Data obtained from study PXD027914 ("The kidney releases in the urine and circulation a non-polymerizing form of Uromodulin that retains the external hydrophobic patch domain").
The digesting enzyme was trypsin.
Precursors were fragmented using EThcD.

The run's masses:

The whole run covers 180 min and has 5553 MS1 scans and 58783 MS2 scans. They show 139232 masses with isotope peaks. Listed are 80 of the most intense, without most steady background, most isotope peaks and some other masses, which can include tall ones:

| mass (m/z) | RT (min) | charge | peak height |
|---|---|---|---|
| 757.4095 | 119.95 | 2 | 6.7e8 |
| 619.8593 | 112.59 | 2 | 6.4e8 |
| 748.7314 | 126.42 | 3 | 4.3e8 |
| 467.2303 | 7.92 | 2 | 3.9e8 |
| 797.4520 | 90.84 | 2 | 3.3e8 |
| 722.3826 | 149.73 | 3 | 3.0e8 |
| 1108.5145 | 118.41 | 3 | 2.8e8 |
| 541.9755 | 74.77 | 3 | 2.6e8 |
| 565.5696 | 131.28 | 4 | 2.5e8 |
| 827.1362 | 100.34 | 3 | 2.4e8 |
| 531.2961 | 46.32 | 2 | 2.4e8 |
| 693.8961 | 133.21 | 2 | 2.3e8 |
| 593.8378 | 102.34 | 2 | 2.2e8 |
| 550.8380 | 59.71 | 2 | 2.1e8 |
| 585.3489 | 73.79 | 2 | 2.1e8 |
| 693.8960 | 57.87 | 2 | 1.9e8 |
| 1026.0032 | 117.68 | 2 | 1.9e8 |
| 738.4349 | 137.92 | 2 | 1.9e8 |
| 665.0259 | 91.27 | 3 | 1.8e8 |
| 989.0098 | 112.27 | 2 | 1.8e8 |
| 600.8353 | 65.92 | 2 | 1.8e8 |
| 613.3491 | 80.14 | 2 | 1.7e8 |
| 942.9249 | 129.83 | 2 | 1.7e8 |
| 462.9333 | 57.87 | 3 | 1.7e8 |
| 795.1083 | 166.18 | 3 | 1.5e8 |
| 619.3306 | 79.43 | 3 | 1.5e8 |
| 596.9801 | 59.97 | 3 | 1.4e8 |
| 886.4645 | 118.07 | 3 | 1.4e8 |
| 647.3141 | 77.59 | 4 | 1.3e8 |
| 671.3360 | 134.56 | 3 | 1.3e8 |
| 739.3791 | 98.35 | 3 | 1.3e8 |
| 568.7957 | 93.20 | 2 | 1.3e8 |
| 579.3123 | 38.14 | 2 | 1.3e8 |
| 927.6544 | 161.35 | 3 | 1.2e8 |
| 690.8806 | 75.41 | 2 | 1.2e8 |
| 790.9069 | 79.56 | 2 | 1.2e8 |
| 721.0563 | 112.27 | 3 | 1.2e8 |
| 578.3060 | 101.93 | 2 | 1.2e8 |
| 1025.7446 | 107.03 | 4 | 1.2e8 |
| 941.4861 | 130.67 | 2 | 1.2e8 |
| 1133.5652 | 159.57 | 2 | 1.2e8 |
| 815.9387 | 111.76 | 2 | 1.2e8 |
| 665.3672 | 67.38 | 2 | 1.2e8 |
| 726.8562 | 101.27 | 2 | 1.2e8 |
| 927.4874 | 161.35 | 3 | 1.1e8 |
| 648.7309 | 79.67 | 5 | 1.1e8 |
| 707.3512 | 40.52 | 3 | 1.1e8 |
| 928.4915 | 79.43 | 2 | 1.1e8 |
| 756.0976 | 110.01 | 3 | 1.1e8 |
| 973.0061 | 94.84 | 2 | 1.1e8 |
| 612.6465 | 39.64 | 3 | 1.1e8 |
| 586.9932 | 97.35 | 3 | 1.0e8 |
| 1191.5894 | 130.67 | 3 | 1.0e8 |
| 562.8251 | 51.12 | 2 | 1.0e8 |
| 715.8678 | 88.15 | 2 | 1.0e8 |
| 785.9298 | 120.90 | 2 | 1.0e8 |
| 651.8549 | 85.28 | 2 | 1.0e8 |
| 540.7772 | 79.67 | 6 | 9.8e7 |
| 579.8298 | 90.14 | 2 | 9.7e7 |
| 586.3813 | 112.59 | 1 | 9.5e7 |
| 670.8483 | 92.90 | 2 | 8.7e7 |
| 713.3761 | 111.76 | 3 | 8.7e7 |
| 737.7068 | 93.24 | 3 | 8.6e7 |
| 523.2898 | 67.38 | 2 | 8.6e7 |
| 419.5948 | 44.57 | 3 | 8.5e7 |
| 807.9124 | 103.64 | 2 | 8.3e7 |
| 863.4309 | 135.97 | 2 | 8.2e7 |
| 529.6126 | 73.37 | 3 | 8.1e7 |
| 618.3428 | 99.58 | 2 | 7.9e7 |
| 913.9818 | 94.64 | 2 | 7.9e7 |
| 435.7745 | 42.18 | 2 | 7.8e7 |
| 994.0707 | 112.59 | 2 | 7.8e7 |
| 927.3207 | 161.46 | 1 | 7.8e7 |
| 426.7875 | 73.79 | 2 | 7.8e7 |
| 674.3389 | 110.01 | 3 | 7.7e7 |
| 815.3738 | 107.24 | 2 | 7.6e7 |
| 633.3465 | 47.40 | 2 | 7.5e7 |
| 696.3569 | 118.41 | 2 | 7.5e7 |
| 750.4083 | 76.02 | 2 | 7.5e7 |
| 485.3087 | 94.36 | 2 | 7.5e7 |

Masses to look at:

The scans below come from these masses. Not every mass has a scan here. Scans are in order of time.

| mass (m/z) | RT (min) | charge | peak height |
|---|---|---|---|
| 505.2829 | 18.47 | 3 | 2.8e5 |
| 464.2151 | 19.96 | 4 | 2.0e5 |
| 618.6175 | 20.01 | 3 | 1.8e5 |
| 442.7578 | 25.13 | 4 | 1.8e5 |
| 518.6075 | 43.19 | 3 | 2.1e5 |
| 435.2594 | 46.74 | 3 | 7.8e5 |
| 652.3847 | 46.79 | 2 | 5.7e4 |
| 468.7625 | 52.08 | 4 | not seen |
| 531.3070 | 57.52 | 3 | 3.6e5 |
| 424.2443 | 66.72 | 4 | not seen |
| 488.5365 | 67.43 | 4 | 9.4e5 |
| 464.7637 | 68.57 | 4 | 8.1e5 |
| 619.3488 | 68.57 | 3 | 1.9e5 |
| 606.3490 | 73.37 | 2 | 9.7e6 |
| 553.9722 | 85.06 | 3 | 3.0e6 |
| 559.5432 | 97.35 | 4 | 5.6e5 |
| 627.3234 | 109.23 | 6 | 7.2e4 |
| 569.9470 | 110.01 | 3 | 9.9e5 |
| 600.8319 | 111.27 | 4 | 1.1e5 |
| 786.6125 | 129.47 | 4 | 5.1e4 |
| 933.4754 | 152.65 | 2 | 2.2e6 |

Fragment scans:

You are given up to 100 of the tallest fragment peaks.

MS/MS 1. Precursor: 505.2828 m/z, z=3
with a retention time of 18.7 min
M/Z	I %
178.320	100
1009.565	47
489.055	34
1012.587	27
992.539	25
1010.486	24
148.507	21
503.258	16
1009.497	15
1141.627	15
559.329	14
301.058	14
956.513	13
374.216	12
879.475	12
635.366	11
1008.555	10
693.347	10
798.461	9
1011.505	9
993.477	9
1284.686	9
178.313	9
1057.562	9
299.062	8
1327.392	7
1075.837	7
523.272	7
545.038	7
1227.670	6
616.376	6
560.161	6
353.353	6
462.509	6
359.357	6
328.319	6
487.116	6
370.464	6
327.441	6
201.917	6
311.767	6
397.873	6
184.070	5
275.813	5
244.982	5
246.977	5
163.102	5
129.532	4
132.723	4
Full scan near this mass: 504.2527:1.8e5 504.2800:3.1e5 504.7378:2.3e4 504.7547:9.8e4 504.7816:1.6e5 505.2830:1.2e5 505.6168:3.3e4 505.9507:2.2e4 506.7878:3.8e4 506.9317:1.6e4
Leading candidate: RGGGLTAPALTEKDK
Estimated confidence: 99%
Close rivals: -
Peak identities:
ion	m/z
z(3)	374.22
z(4)	503.26
c(6)	559.33
c(13)(2+)	635.37
c(9)	798.46
z(9)	956.51
c(11)	1012.59
z(10)	1057.56
c(12)	1141.63
z(12)	1227.67
z(13)	1284.69

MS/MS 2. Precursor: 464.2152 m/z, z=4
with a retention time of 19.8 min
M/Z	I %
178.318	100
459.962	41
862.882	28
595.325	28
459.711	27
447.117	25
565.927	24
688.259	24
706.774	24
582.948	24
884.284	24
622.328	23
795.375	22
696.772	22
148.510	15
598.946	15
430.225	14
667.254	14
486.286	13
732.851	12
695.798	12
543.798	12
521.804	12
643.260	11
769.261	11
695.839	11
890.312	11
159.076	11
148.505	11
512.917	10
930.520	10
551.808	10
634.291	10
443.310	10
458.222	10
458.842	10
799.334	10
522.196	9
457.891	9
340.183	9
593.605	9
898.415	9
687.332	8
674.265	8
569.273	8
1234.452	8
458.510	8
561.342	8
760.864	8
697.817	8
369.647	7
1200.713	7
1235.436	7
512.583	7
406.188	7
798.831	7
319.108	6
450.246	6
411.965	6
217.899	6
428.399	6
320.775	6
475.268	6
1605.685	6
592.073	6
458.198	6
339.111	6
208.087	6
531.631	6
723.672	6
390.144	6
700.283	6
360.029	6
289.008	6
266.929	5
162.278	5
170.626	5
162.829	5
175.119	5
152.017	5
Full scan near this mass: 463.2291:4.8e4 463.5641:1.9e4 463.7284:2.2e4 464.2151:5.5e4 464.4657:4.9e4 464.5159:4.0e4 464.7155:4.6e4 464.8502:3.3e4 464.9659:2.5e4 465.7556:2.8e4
Leading candidate: GTC[+57.0215]ADC[+57.0215]SDDDLKGAIKK
Estimated confidence: 99%
Close rivals: -
Peak identities:
ion	m/z
b(2)	159.08
b(3)	319.11
b(4)	390.14
z(4)	443.31
precursor-H2O(4+)	459.71
precursor-NH3(4+)	459.96
z(9)(2+)	486.29
y(14)(3+)	512.58
y(14)(3+) iso1	512.92
c(5)	522.20
z(10)(2+)	543.80
y(10)(2+)	551.81
y(15)(3+)	565.93
y(11)(2+)	595.33
c(13)(2+)	706.77
y(13)(2+)	732.85
c(7)	769.26
c(15)(2+)	798.83
c(15)(2+) iso1	799.33
c(16)(2+)	862.88
c(8)	884.28

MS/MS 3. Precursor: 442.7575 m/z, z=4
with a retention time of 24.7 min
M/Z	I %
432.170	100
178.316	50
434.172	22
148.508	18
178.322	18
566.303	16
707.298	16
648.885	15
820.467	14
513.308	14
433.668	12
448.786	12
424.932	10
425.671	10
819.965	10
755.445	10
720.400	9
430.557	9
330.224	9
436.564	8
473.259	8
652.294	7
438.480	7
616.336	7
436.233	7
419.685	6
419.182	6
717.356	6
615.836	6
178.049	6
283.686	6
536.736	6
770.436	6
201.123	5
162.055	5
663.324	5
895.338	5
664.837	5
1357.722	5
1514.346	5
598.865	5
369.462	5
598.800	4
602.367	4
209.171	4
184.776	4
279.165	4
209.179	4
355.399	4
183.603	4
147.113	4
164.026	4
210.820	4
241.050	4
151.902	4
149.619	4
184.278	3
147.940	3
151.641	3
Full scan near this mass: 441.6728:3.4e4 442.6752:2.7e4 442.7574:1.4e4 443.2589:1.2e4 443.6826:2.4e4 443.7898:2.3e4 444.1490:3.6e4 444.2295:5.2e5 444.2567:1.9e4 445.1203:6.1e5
Leading candidate: RGVKPVLEEGLTRGEK
Estimated confidence: 95%
Close rivals: -
Peak identities:
ion	m/z
y(1)	147.11
c(3)	330.22
y(8)-H2O(2+)	436.23
c(8)(2+)	448.79
z(4)	473.26
c(9)(2+)	513.31
y(10)(2+)	566.30
y(11)(2+)	615.84
y(11)(2+) iso1	616.34
c(12)(2+)	648.89
z(13)(2+)	720.40
c(14)(2+)	755.45
c(15)(2+)	819.97
c(15)(2+) iso1	820.47

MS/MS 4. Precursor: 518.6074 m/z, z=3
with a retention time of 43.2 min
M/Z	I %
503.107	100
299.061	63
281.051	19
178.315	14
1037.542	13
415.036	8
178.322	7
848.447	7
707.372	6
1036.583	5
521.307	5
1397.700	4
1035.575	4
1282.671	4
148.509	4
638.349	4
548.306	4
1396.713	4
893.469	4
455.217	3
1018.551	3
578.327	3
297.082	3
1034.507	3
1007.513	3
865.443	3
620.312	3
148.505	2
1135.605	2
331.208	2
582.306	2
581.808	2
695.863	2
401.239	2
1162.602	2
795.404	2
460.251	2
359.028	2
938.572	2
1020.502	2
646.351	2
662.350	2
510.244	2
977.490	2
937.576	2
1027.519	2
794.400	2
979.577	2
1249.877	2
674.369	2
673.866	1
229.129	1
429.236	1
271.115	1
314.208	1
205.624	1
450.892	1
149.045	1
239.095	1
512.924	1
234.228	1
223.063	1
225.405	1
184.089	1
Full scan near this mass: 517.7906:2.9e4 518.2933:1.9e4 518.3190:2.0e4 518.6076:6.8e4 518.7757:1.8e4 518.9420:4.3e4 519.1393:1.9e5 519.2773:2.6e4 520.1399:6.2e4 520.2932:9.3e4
Leading candidate: FDLKGESVNKFNR
Estimated confidence: 99%
Close rivals: -
Peak identities:
ion	m/z
precursor-NH3(3+)	512.92
c(4)	521.31
z(4)	548.31
c(5)	578.33
z(10)(2+)	581.81
z(10)(2+) iso1	582.31
z(11)(2+)	638.35
y(11)(2+)	646.35
z(5)	662.35
z(12)(2+)	695.86
c(6)	707.37
c(7)	794.40
z(7)	848.45
c(8)	893.47
z(8)	977.49
c(9)	1007.51
z(9)	1034.51
c(10)	1135.61
z(10)	1162.60
c(11)	1282.67
c(12)	1396.71

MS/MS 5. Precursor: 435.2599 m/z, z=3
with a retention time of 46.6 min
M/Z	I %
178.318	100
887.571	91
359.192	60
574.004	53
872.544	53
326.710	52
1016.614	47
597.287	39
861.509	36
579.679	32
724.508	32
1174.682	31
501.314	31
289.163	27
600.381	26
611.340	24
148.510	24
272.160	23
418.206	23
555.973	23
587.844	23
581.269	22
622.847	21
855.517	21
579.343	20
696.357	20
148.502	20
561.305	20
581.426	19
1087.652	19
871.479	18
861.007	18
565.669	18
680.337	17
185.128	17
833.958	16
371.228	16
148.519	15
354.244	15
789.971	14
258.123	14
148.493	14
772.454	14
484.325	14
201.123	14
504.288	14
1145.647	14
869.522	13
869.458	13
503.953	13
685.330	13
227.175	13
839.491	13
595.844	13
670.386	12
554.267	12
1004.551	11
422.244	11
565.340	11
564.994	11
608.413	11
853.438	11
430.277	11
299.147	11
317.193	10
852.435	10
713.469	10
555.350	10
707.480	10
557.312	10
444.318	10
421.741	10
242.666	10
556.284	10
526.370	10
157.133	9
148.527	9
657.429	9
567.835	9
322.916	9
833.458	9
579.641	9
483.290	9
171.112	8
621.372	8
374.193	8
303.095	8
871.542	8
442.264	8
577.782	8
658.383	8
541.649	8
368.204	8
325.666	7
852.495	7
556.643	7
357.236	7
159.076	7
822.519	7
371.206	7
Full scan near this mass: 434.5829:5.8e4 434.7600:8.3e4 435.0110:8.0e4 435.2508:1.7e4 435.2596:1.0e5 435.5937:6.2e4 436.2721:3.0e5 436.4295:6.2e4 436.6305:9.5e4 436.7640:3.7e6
Leading candidate: LGLKPVVYEASK
Estimated confidence: 90%
Close rivals: IGLKPVVYEASK - 10%
Leucine and isoleucine cannot be told apart here.
Peak identities for the leading candidate:
ion	m/z
b(2)	171.11
z(3)	289.16
y(5)(2+)	299.15
b(7)(2+)	354.24
z(4)	418.21
c(5)	526.37
z(5)	581.27
c(11)(2+)	587.84
y(11)(2+)	595.84
y(5)	597.29
b(6)	608.41
z(6)	680.34
y(6)	696.36
b(7)	707.48
c(7)	724.51
c(8)	887.57
z(9)	1004.55
c(9)	1016.61
c(10)	1087.65
c(11)	1174.68

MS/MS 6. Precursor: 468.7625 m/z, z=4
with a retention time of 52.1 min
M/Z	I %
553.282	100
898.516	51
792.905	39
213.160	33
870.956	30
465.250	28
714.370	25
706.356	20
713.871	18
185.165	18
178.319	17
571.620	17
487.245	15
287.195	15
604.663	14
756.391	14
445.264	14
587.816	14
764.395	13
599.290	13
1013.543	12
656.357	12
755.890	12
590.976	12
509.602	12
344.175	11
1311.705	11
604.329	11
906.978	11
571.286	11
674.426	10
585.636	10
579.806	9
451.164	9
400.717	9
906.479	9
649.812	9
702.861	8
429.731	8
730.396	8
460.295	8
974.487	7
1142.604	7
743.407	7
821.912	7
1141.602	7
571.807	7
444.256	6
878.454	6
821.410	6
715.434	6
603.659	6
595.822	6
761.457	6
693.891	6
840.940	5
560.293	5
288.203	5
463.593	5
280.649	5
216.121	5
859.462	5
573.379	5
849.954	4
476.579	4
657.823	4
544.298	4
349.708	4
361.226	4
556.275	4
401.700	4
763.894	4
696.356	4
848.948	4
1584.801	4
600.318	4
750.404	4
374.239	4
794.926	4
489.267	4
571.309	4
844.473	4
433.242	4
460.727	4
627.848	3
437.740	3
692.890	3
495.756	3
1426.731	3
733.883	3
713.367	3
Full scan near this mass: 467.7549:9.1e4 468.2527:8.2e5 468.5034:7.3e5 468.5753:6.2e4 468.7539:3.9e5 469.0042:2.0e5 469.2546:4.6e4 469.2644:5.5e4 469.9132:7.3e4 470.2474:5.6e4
Leading candidate: IKDDLIEM[+15.9949]RPIAGTVGK
Estimated confidence: 90%
Close rivals: -
Peak identities:
ion	m/z
b(6)(2+)	349.71
c(3)	374.24
c(4)	489.27
z(11)(2+)	579.81
y(11)(2+)	587.82
z(13)(2+)	692.89
c(6)	715.43
c(13)(2+)	743.41
z(14)(2+)	750.40
c(7)	844.47
b(8)	974.49

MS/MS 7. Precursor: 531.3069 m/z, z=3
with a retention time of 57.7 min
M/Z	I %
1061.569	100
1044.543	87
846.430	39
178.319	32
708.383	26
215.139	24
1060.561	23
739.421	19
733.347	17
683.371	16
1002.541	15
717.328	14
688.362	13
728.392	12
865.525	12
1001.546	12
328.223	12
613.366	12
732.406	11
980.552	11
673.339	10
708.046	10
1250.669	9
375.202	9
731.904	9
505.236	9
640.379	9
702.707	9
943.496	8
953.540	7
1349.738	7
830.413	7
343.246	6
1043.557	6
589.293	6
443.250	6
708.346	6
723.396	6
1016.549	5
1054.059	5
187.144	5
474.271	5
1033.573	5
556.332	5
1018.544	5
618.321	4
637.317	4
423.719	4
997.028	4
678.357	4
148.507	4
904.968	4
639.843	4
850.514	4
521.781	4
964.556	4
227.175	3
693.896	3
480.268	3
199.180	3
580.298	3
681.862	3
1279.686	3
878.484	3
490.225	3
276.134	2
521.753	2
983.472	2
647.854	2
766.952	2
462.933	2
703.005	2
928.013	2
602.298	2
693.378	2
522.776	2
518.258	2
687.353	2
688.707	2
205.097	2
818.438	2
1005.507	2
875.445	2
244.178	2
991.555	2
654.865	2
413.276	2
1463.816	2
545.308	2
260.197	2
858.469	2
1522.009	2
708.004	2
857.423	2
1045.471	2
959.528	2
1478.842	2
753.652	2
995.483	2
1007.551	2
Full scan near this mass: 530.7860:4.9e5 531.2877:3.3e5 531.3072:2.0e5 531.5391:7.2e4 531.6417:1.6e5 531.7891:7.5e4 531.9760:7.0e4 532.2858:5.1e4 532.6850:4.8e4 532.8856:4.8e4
Leading candidate: no confident match

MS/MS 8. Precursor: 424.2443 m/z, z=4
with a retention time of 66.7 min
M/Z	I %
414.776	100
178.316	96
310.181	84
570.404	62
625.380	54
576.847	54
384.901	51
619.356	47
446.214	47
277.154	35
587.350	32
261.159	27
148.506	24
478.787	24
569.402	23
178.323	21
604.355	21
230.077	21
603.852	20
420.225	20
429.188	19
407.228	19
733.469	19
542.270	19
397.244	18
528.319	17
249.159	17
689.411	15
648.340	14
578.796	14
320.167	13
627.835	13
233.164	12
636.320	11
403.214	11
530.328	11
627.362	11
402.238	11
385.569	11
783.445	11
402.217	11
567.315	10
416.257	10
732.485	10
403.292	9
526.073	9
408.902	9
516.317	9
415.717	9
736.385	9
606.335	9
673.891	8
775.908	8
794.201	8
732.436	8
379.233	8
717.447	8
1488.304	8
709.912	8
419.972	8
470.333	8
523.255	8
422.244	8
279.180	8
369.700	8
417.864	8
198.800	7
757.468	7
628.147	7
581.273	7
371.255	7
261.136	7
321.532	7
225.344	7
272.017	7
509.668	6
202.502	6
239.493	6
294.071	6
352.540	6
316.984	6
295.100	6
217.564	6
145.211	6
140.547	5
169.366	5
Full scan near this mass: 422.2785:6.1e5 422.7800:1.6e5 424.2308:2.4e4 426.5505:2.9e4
Leading candidate: HYQLPVIQRPPAFK
Estimated confidence: 90%
Close rivals: -
Peak identities:
ion	m/z
y(2)-NH3	277.15
b(5)(2+)	320.17
b(6)(2+)	369.70
y(10)(3+)	384.90
y(7)(2+)	422.24
b(3)	429.19
c(3)	446.21
y(8)(2+)	478.79
y(9)(2+)	528.32
b(4)	542.27
y(10)(2+)	576.85
z(11)(2+)	625.38
c(11)(2+)	673.89
z(12)(2+)	689.41

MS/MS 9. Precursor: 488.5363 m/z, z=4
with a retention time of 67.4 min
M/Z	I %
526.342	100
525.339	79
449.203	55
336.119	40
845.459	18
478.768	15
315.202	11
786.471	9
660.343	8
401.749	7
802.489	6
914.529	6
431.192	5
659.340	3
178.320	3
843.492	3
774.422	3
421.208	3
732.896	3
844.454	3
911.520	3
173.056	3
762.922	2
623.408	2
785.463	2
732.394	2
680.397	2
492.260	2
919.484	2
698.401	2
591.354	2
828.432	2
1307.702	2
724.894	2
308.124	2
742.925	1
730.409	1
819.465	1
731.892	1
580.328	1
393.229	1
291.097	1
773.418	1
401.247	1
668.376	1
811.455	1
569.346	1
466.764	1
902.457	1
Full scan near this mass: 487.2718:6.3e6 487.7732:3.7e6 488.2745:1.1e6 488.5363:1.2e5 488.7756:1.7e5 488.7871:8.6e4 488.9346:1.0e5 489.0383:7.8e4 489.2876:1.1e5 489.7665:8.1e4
Leading candidate: IVTHQGLLSSKDVELAIK
Estimated confidence: 90%
Close rivals: -
Peak identities:
ion	m/z
b(9)-NH3(2+)	466.76
y(16)(3+)	580.33
c(11)(2+)	591.35
c(13)(2+)	698.40
z(14)(2+)	742.93
c(14)(2+)	762.92
z(15)(2+)	811.46
y(15)(2+)	819.47
c(17)(2+)	911.52
Further peaks fit a co-eluting peptide: DGYIPLPAK/2 at m/z 487.27, with b(2) 173.06, y(3) 315.20, b(3) 336.12, b(4) 449.20, y(5) 525.34, b(6) 659.34

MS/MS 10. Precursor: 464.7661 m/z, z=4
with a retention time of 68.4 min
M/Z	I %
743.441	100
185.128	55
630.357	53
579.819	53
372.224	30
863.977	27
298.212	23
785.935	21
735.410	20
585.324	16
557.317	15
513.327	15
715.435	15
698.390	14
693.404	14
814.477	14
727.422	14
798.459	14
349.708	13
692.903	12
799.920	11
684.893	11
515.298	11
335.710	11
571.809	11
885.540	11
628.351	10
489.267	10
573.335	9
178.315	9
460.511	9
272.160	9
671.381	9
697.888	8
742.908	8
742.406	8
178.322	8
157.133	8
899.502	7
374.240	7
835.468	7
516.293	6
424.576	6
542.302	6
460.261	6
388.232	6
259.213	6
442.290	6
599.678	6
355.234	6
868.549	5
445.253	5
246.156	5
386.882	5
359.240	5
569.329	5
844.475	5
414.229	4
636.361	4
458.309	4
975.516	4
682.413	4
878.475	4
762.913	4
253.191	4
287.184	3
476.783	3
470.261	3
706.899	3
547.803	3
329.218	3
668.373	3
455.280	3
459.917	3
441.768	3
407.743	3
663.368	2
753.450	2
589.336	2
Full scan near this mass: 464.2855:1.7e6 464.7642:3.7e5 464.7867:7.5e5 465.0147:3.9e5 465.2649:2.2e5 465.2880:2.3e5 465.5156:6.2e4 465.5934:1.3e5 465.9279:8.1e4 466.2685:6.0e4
Relative to scan 6, this peptide measures about 15.99 Da lighter. The peaks in common include that scan's b(6)(2+), c(3), c(4), c(6) and c(7). Moved by the same mass, divided by the ion's charge: scan 6's c(13)(2+) to 735.41, y(11)(2+) to 579.82, z(11)(2+) to 571.81, z(13)(2+) to 684.89, z(14)(2+) to 742.41.
Leading candidate: IKDDLIEMRPIAGTVGK
Estimated confidence: 90%
Close rivals: -
Peak identities:
ion	m/z
c(2)	259.21
z(3)	287.18
a(3)	329.22
b(6)(2+)	349.71
c(3)	374.24
y(11)(3+)	386.88
z(4)	388.23
b(7)(2+)	414.23
y(12)(3+)	424.58
z(9)(2+)	441.77
z(5)	445.25
precursor-H2O(4+)	460.26
precursor-NH3(4+)	460.51
c(4)	489.27
y(10)(2+)	515.30
z(6)	516.29
c(15)(3+)	557.32
z(11)(2+)	571.81
y(11)(2+)	579.82
b(5)	585.32
z(12)(2+)	628.35
y(12)(2+)	636.36
c(11)(2+)	671.38
z(13)(2+)	684.89
y(13)(2+)	692.90
y(13)(2+) iso1	693.40
b(12)(2+)	698.39
c(12)(2+)	706.90
c(6)	715.44
c(13)(2+)	735.41
z(14)(2+)	742.41
z(14)(2+) iso1	742.91
c(14)(2+)	785.94
z(15)(2+)	799.92
c(15)(2+)	835.47
c(7)	844.48
c(16)(2+)	863.98
c(8)	975.52
Further peaks fit a co-eluting peptide: IAIGDVIAR/2 at m/z 464.29, with b(2) 185.13, y(2) 246.16, b(3) 298.21, b(4) 355.23, y(3) 359.24, y(4) 458.31, b(5) 470.26, b(6) 569.33, y(5) 573.34, y(6) 630.36, b(7) 682.41, y(7) 743.44, b(8) 753.45, y(8) 814.48

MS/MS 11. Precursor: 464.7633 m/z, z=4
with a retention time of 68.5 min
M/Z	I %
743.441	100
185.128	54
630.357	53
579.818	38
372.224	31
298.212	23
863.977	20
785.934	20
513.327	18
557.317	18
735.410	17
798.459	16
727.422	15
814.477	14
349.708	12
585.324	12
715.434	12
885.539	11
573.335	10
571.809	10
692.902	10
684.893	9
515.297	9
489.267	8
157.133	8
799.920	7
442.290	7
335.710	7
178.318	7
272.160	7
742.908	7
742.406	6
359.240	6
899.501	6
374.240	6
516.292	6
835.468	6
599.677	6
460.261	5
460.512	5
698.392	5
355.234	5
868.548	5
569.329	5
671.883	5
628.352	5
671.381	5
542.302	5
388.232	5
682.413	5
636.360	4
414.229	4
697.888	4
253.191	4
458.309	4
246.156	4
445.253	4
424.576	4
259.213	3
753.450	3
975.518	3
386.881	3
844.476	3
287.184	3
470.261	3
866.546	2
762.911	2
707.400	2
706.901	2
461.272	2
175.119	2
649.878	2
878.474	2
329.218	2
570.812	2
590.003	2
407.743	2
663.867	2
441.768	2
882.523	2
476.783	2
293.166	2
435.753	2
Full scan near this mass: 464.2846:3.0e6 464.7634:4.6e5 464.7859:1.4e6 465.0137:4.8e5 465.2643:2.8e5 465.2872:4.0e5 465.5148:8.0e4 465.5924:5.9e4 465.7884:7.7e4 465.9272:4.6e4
Same precursor as scan 10 and at about the same time. Recurring here: scan 10's z(5), z(6), z(9)(2+), z(11)(2+), z(12)(2+), z(13)(2+), z(14)(2+) and z(15)(2+).
Leading candidate: IKDDLIEMRPIAGTVGK
Estimated confidence: 99%
Close rivals: -
Peak identities:
ion	m/z
c(2)	259.21
z(3)	287.18
b(5)(2+)	293.17
a(3)	329.22
b(6)(2+)	349.71
c(3)	374.24
y(11)(3+)	386.88
z(4)	388.23
b(7)(2+)	414.23
y(12)(3+)	424.58
z(9)(2+)	441.77
z(5)	445.25
precursor-H2O(4+)	460.26
precursor-H2O(4+) iso1	460.51
y(5)	461.27
c(4)	489.27
y(10)(2+)	515.30
z(6)	516.29
c(15)(3+)	557.32
y(11)-H2O(2+)	570.81
z(11)(2+)	571.81
y(11)(2+)	579.82
b(5)	585.32
z(12)(2+)	628.35
y(12)(2+)	636.36
c(11)(2+)	671.38
c(11)(2+) iso1	671.88
z(13)(2+)	684.89
y(13)(2+)	692.90
b(12)(2+)	698.39
c(12)(2+)	706.90
c(12)(2+) iso1	707.40
c(6)	715.43
c(13)(2+)	735.41
z(14)(2+)	742.41
z(14)(2+) iso1	742.91
c(14)(2+)	785.93
z(15)(2+)	799.92
c(15)(2+)	835.47
c(7)	844.48
c(16)(2+)	863.98
z(9)	882.52
c(8)	975.52
Further peaks fit a co-eluting peptide: IAIGDVIAR/2 at m/z 464.29, with y(1) 175.12, b(2) 185.13, y(2) 246.16, b(3) 298.21, b(4) 355.23, y(3) 359.24, y(4) 458.31, b(5) 470.26, b(6) 569.33, y(5) 573.34, y(6) 630.36, b(7) 682.41, y(7) 743.44, b(8) 753.45, y(8) 814.48

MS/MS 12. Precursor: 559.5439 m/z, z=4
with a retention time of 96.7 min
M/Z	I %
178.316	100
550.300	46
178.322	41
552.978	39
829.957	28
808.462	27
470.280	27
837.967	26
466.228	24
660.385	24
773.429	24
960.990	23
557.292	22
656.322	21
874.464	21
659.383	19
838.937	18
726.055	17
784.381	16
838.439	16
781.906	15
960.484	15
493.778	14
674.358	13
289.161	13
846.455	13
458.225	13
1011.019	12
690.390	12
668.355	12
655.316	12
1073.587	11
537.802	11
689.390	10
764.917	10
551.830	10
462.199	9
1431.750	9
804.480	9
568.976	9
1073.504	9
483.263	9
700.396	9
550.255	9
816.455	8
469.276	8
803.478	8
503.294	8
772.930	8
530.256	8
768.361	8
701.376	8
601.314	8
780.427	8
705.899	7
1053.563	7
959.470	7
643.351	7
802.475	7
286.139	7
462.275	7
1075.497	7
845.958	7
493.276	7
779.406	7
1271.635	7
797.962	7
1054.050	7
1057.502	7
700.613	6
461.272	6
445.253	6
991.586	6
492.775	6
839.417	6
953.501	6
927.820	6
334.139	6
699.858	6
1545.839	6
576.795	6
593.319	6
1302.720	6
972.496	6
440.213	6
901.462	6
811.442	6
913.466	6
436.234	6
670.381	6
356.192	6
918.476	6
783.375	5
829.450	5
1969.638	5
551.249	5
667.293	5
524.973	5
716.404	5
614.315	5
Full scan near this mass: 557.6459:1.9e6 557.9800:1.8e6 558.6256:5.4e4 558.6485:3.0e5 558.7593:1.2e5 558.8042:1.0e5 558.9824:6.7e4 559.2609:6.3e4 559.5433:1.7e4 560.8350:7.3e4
Leading candidate: TPDGTDALLAIADKYKGDGSVK
Estimated confidence: 90%
Close rivals: -
Peak identities:
ion	m/z
a(3)	286.14
z(9)(2+)	483.26
z(13)(2+)	668.36
z(7)	674.36
c(15)(2+)	781.91
y(16)-NH3(2+)	816.46
c(16)(2+)	845.96
c(16)(2+) iso1	846.46
c(17)(2+)	874.46
c(9)	901.46
z(19)(2+)	953.50
c(19)(2+)	960.48
c(19)(2+) iso1	960.99
c(10)	972.50
z(20)(2+)	1011.02

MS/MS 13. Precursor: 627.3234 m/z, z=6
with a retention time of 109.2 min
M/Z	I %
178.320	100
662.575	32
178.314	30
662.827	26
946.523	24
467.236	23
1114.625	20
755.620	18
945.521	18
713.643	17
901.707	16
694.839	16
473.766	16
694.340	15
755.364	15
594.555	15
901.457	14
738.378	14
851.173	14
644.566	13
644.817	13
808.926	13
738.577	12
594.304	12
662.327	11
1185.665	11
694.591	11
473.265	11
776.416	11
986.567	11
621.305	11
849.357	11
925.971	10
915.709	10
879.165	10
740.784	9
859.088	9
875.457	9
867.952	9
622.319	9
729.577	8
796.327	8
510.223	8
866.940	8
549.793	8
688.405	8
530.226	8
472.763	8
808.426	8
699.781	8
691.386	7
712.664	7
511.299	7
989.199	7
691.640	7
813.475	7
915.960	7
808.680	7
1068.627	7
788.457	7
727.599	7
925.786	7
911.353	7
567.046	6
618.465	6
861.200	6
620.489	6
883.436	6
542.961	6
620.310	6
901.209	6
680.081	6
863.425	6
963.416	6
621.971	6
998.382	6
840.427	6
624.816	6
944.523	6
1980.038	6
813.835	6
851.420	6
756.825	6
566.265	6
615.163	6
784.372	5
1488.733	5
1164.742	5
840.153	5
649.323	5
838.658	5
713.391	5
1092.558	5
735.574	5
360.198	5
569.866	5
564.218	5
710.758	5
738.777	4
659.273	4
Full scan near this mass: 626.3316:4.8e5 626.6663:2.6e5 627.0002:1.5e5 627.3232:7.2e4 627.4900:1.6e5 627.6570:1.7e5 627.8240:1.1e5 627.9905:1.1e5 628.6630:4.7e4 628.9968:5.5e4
Leading candidate: VLEQIAALMQAKPSKLPQVADLRDESDHENPC[+57.0215]R
Estimated confidence: 90%
Close rivals: -
Peak identities:
ion	m/z
z(4)	530.23
z(9)(2+)	564.22
z(5)	659.27
c(19)(3+)	688.41
z(11)(2+)	699.78
z(6)	796.33
c(15)(2+)	813.48
z(13)(2+)	813.84
c(23)(3+)	840.15
z(14)(2+)	849.36
z(22)(3+)	859.09
z(7)	911.35
c(9)	986.57
z(8)	998.38
c(10)	1114.63
c(11)	1185.67

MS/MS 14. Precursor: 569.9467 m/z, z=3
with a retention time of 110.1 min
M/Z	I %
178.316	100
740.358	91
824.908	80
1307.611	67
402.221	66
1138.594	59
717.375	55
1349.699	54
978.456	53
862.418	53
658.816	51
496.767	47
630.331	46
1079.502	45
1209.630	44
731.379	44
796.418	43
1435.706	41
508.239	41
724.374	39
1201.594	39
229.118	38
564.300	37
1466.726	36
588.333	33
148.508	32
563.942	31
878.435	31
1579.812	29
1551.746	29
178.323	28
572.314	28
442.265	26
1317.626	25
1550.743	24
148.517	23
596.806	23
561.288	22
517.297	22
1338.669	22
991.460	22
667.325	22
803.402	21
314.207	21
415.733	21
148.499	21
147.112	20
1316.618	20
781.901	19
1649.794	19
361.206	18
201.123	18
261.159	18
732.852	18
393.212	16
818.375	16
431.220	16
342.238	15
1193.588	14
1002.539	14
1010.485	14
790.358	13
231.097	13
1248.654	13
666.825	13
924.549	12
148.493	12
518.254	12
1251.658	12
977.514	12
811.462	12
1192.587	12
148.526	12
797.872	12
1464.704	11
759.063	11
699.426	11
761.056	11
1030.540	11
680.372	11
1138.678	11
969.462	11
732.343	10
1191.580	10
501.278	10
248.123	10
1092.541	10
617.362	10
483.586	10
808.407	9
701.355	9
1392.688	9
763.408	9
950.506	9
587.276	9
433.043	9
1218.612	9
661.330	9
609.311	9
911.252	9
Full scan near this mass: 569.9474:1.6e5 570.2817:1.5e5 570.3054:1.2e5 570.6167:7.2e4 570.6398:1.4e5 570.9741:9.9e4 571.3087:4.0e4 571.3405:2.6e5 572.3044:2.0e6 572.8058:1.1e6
Leading candidate: LDFDLPEMTLDKDR
Estimated confidence: 99%
Close rivals: -
Peak identities:
ion	m/z
a(2)	201.12
b(2)	229.12
c(3)	393.21
z(3)	402.22
c(4)	508.24
z(4)+H	518.25
precursor-H2O(3+)	563.94
y(10)(2+)	609.31
z(5)	630.33
z(11)(2+)	658.82
y(11)(2+)	666.83
b(6)	701.36
z(6)	731.38
z(12)(2+)	732.34
y(12)(2+)	740.36
y(13)(2+)	797.87
z(7)	862.42
y(7)	878.44
c(8)	978.46
z(8)	991.46
c(9)	1079.50
c(10)-H	1191.58
c(10)	1192.59
c(10) iso1	1193.59
z(10)	1201.59
c(11)	1307.61
z(11)	1316.62
z(11)+H	1317.63
c(12)	1435.71
z(12)+H	1464.70
c(13)	1550.74
c(13) iso1	1551.75
Further peaks fit a co-eluting peptide: TELTVYTALEAEQLK/3 at m/z 570.30, with y(1) 147.11, b(2) 231.10, y(4) 517.30, y(5) 588.33, y(6) 717.38, b(7) 808.41, y(9) 1002.54

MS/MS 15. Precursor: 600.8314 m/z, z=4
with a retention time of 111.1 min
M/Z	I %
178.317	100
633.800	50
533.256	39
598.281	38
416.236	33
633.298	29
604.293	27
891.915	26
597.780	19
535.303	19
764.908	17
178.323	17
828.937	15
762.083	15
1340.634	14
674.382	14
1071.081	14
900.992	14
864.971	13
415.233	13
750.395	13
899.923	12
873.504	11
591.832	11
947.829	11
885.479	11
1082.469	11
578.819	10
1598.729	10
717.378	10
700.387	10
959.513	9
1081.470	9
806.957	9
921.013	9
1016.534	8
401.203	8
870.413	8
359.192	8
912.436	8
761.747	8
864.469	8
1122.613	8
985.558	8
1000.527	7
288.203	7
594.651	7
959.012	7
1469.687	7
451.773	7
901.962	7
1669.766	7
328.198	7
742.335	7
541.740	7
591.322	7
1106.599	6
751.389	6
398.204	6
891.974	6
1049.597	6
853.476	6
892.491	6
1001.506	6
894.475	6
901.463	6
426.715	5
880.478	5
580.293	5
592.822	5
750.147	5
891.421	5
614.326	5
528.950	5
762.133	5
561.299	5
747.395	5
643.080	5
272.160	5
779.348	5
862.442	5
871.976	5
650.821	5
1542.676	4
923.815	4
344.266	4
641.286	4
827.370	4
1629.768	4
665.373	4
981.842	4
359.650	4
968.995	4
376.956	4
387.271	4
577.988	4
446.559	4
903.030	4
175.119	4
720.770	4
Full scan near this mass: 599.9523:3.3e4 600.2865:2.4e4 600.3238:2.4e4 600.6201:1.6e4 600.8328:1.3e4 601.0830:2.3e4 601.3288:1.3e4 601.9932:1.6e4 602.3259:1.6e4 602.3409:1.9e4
Leading candidate: TAADGKLDWKKPAEQLFNLVR
Estimated confidence: 90%
Close rivals: -
Peak identities:
ion	m/z
y(1)	175.12
y(3)	387.27
c(6)	561.30
c(7)	674.38
c(13)(2+)	700.39
b(14)-H2O(2+)	747.40
z(20)(3+)	761.75
z(20)(3+) iso1	762.08
c(14)(2+)	764.91
z(13)(2+)	806.96
c(15)(2+)	828.94
z(14)(2+)	864.47
z(14)(2+) iso1	864.97
z(7)	873.50
c(16)(2+)	885.48
z(15)(2+)	921.01
c(17)(2+)	959.01
c(17)(2+) iso1	959.51
z(18)(2+)	1071.08
z(19)(2+)	1106.60

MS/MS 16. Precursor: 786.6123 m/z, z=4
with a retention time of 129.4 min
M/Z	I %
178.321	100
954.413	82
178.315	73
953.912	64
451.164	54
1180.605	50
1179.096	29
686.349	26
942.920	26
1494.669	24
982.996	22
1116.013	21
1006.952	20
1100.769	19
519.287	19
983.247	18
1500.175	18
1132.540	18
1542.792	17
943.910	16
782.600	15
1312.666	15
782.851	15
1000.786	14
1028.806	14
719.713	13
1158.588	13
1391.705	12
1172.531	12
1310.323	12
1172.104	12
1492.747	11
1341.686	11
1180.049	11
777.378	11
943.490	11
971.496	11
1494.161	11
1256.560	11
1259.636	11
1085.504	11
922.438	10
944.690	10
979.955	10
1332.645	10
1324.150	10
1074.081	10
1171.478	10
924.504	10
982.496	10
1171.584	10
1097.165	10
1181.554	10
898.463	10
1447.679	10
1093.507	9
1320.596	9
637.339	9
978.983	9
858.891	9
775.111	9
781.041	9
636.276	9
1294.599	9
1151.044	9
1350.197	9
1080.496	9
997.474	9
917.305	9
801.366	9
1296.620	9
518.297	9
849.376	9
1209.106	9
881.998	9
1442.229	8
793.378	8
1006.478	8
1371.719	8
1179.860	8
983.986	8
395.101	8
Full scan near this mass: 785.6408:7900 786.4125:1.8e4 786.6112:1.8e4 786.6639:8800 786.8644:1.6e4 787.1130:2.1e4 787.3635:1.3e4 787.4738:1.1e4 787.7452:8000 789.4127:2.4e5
Leading candidate: QDLMQEVDRTVDHMKDEAANFPDPADR
Estimated confidence: 90%
Close rivals: -
Peak identities:
ion	m/z
z(7)	801.37
z(15)(2+)	849.38
c(15)(2+)	922.44
c(16)(2+)	979.96
z(18)(2+)	1006.95
c(9)	1132.54
c(20)(2+)	1172.53
z(22)(2+)	1256.56
c(22)(2+)	1294.60
z(23)(2+)	1320.60
c(11)	1332.65
c(12)	1447.68
z(26)(2+)	1500.18

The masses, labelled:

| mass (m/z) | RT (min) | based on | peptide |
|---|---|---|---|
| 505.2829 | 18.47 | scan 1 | RGGGLTAPALTEKDK |
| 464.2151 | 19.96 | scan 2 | GTC[+57.0215]ADC[+57.0215]SDDDLKGAIKK |
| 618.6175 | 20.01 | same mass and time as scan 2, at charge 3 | GTC[+57.0215]ADC[+57.0215]SDDDLKGAIKK |
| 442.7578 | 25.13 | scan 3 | RGVKPVLEEGLTRGEK |
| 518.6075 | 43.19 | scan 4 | FDLKGESVNKFNR |
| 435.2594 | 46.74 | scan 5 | LGLKPVVYEASK |
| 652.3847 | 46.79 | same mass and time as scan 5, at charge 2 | LGLKPVVYEASK |
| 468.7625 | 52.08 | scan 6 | IKDDLIEM[+15.9949]RPIAGTVGK |
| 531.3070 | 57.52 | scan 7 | no label |
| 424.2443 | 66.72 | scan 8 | HYQLPVIQRPPAFK |
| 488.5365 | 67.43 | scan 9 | IVTHQGLLSSKDVELAIK |
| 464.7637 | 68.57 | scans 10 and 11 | IKDDLIEMRPIAGTVGK |
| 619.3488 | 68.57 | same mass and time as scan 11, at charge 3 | IKDDLIEMRPIAGTVGK |
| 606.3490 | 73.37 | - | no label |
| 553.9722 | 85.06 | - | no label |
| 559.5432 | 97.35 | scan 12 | TPDGTDALLAIADKYKGDGSVK |
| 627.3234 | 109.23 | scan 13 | VLEQIAALMQAKPSKLPQVADLRDESDHENPC[+57.0215]R |
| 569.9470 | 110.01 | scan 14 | LDFDLPEMTLDKDR |
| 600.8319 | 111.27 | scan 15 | TAADGKLDWKKPAEQLFNLVR |
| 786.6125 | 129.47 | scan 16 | QDLMQEVDRTVDHMKDEAANFPDPADR |
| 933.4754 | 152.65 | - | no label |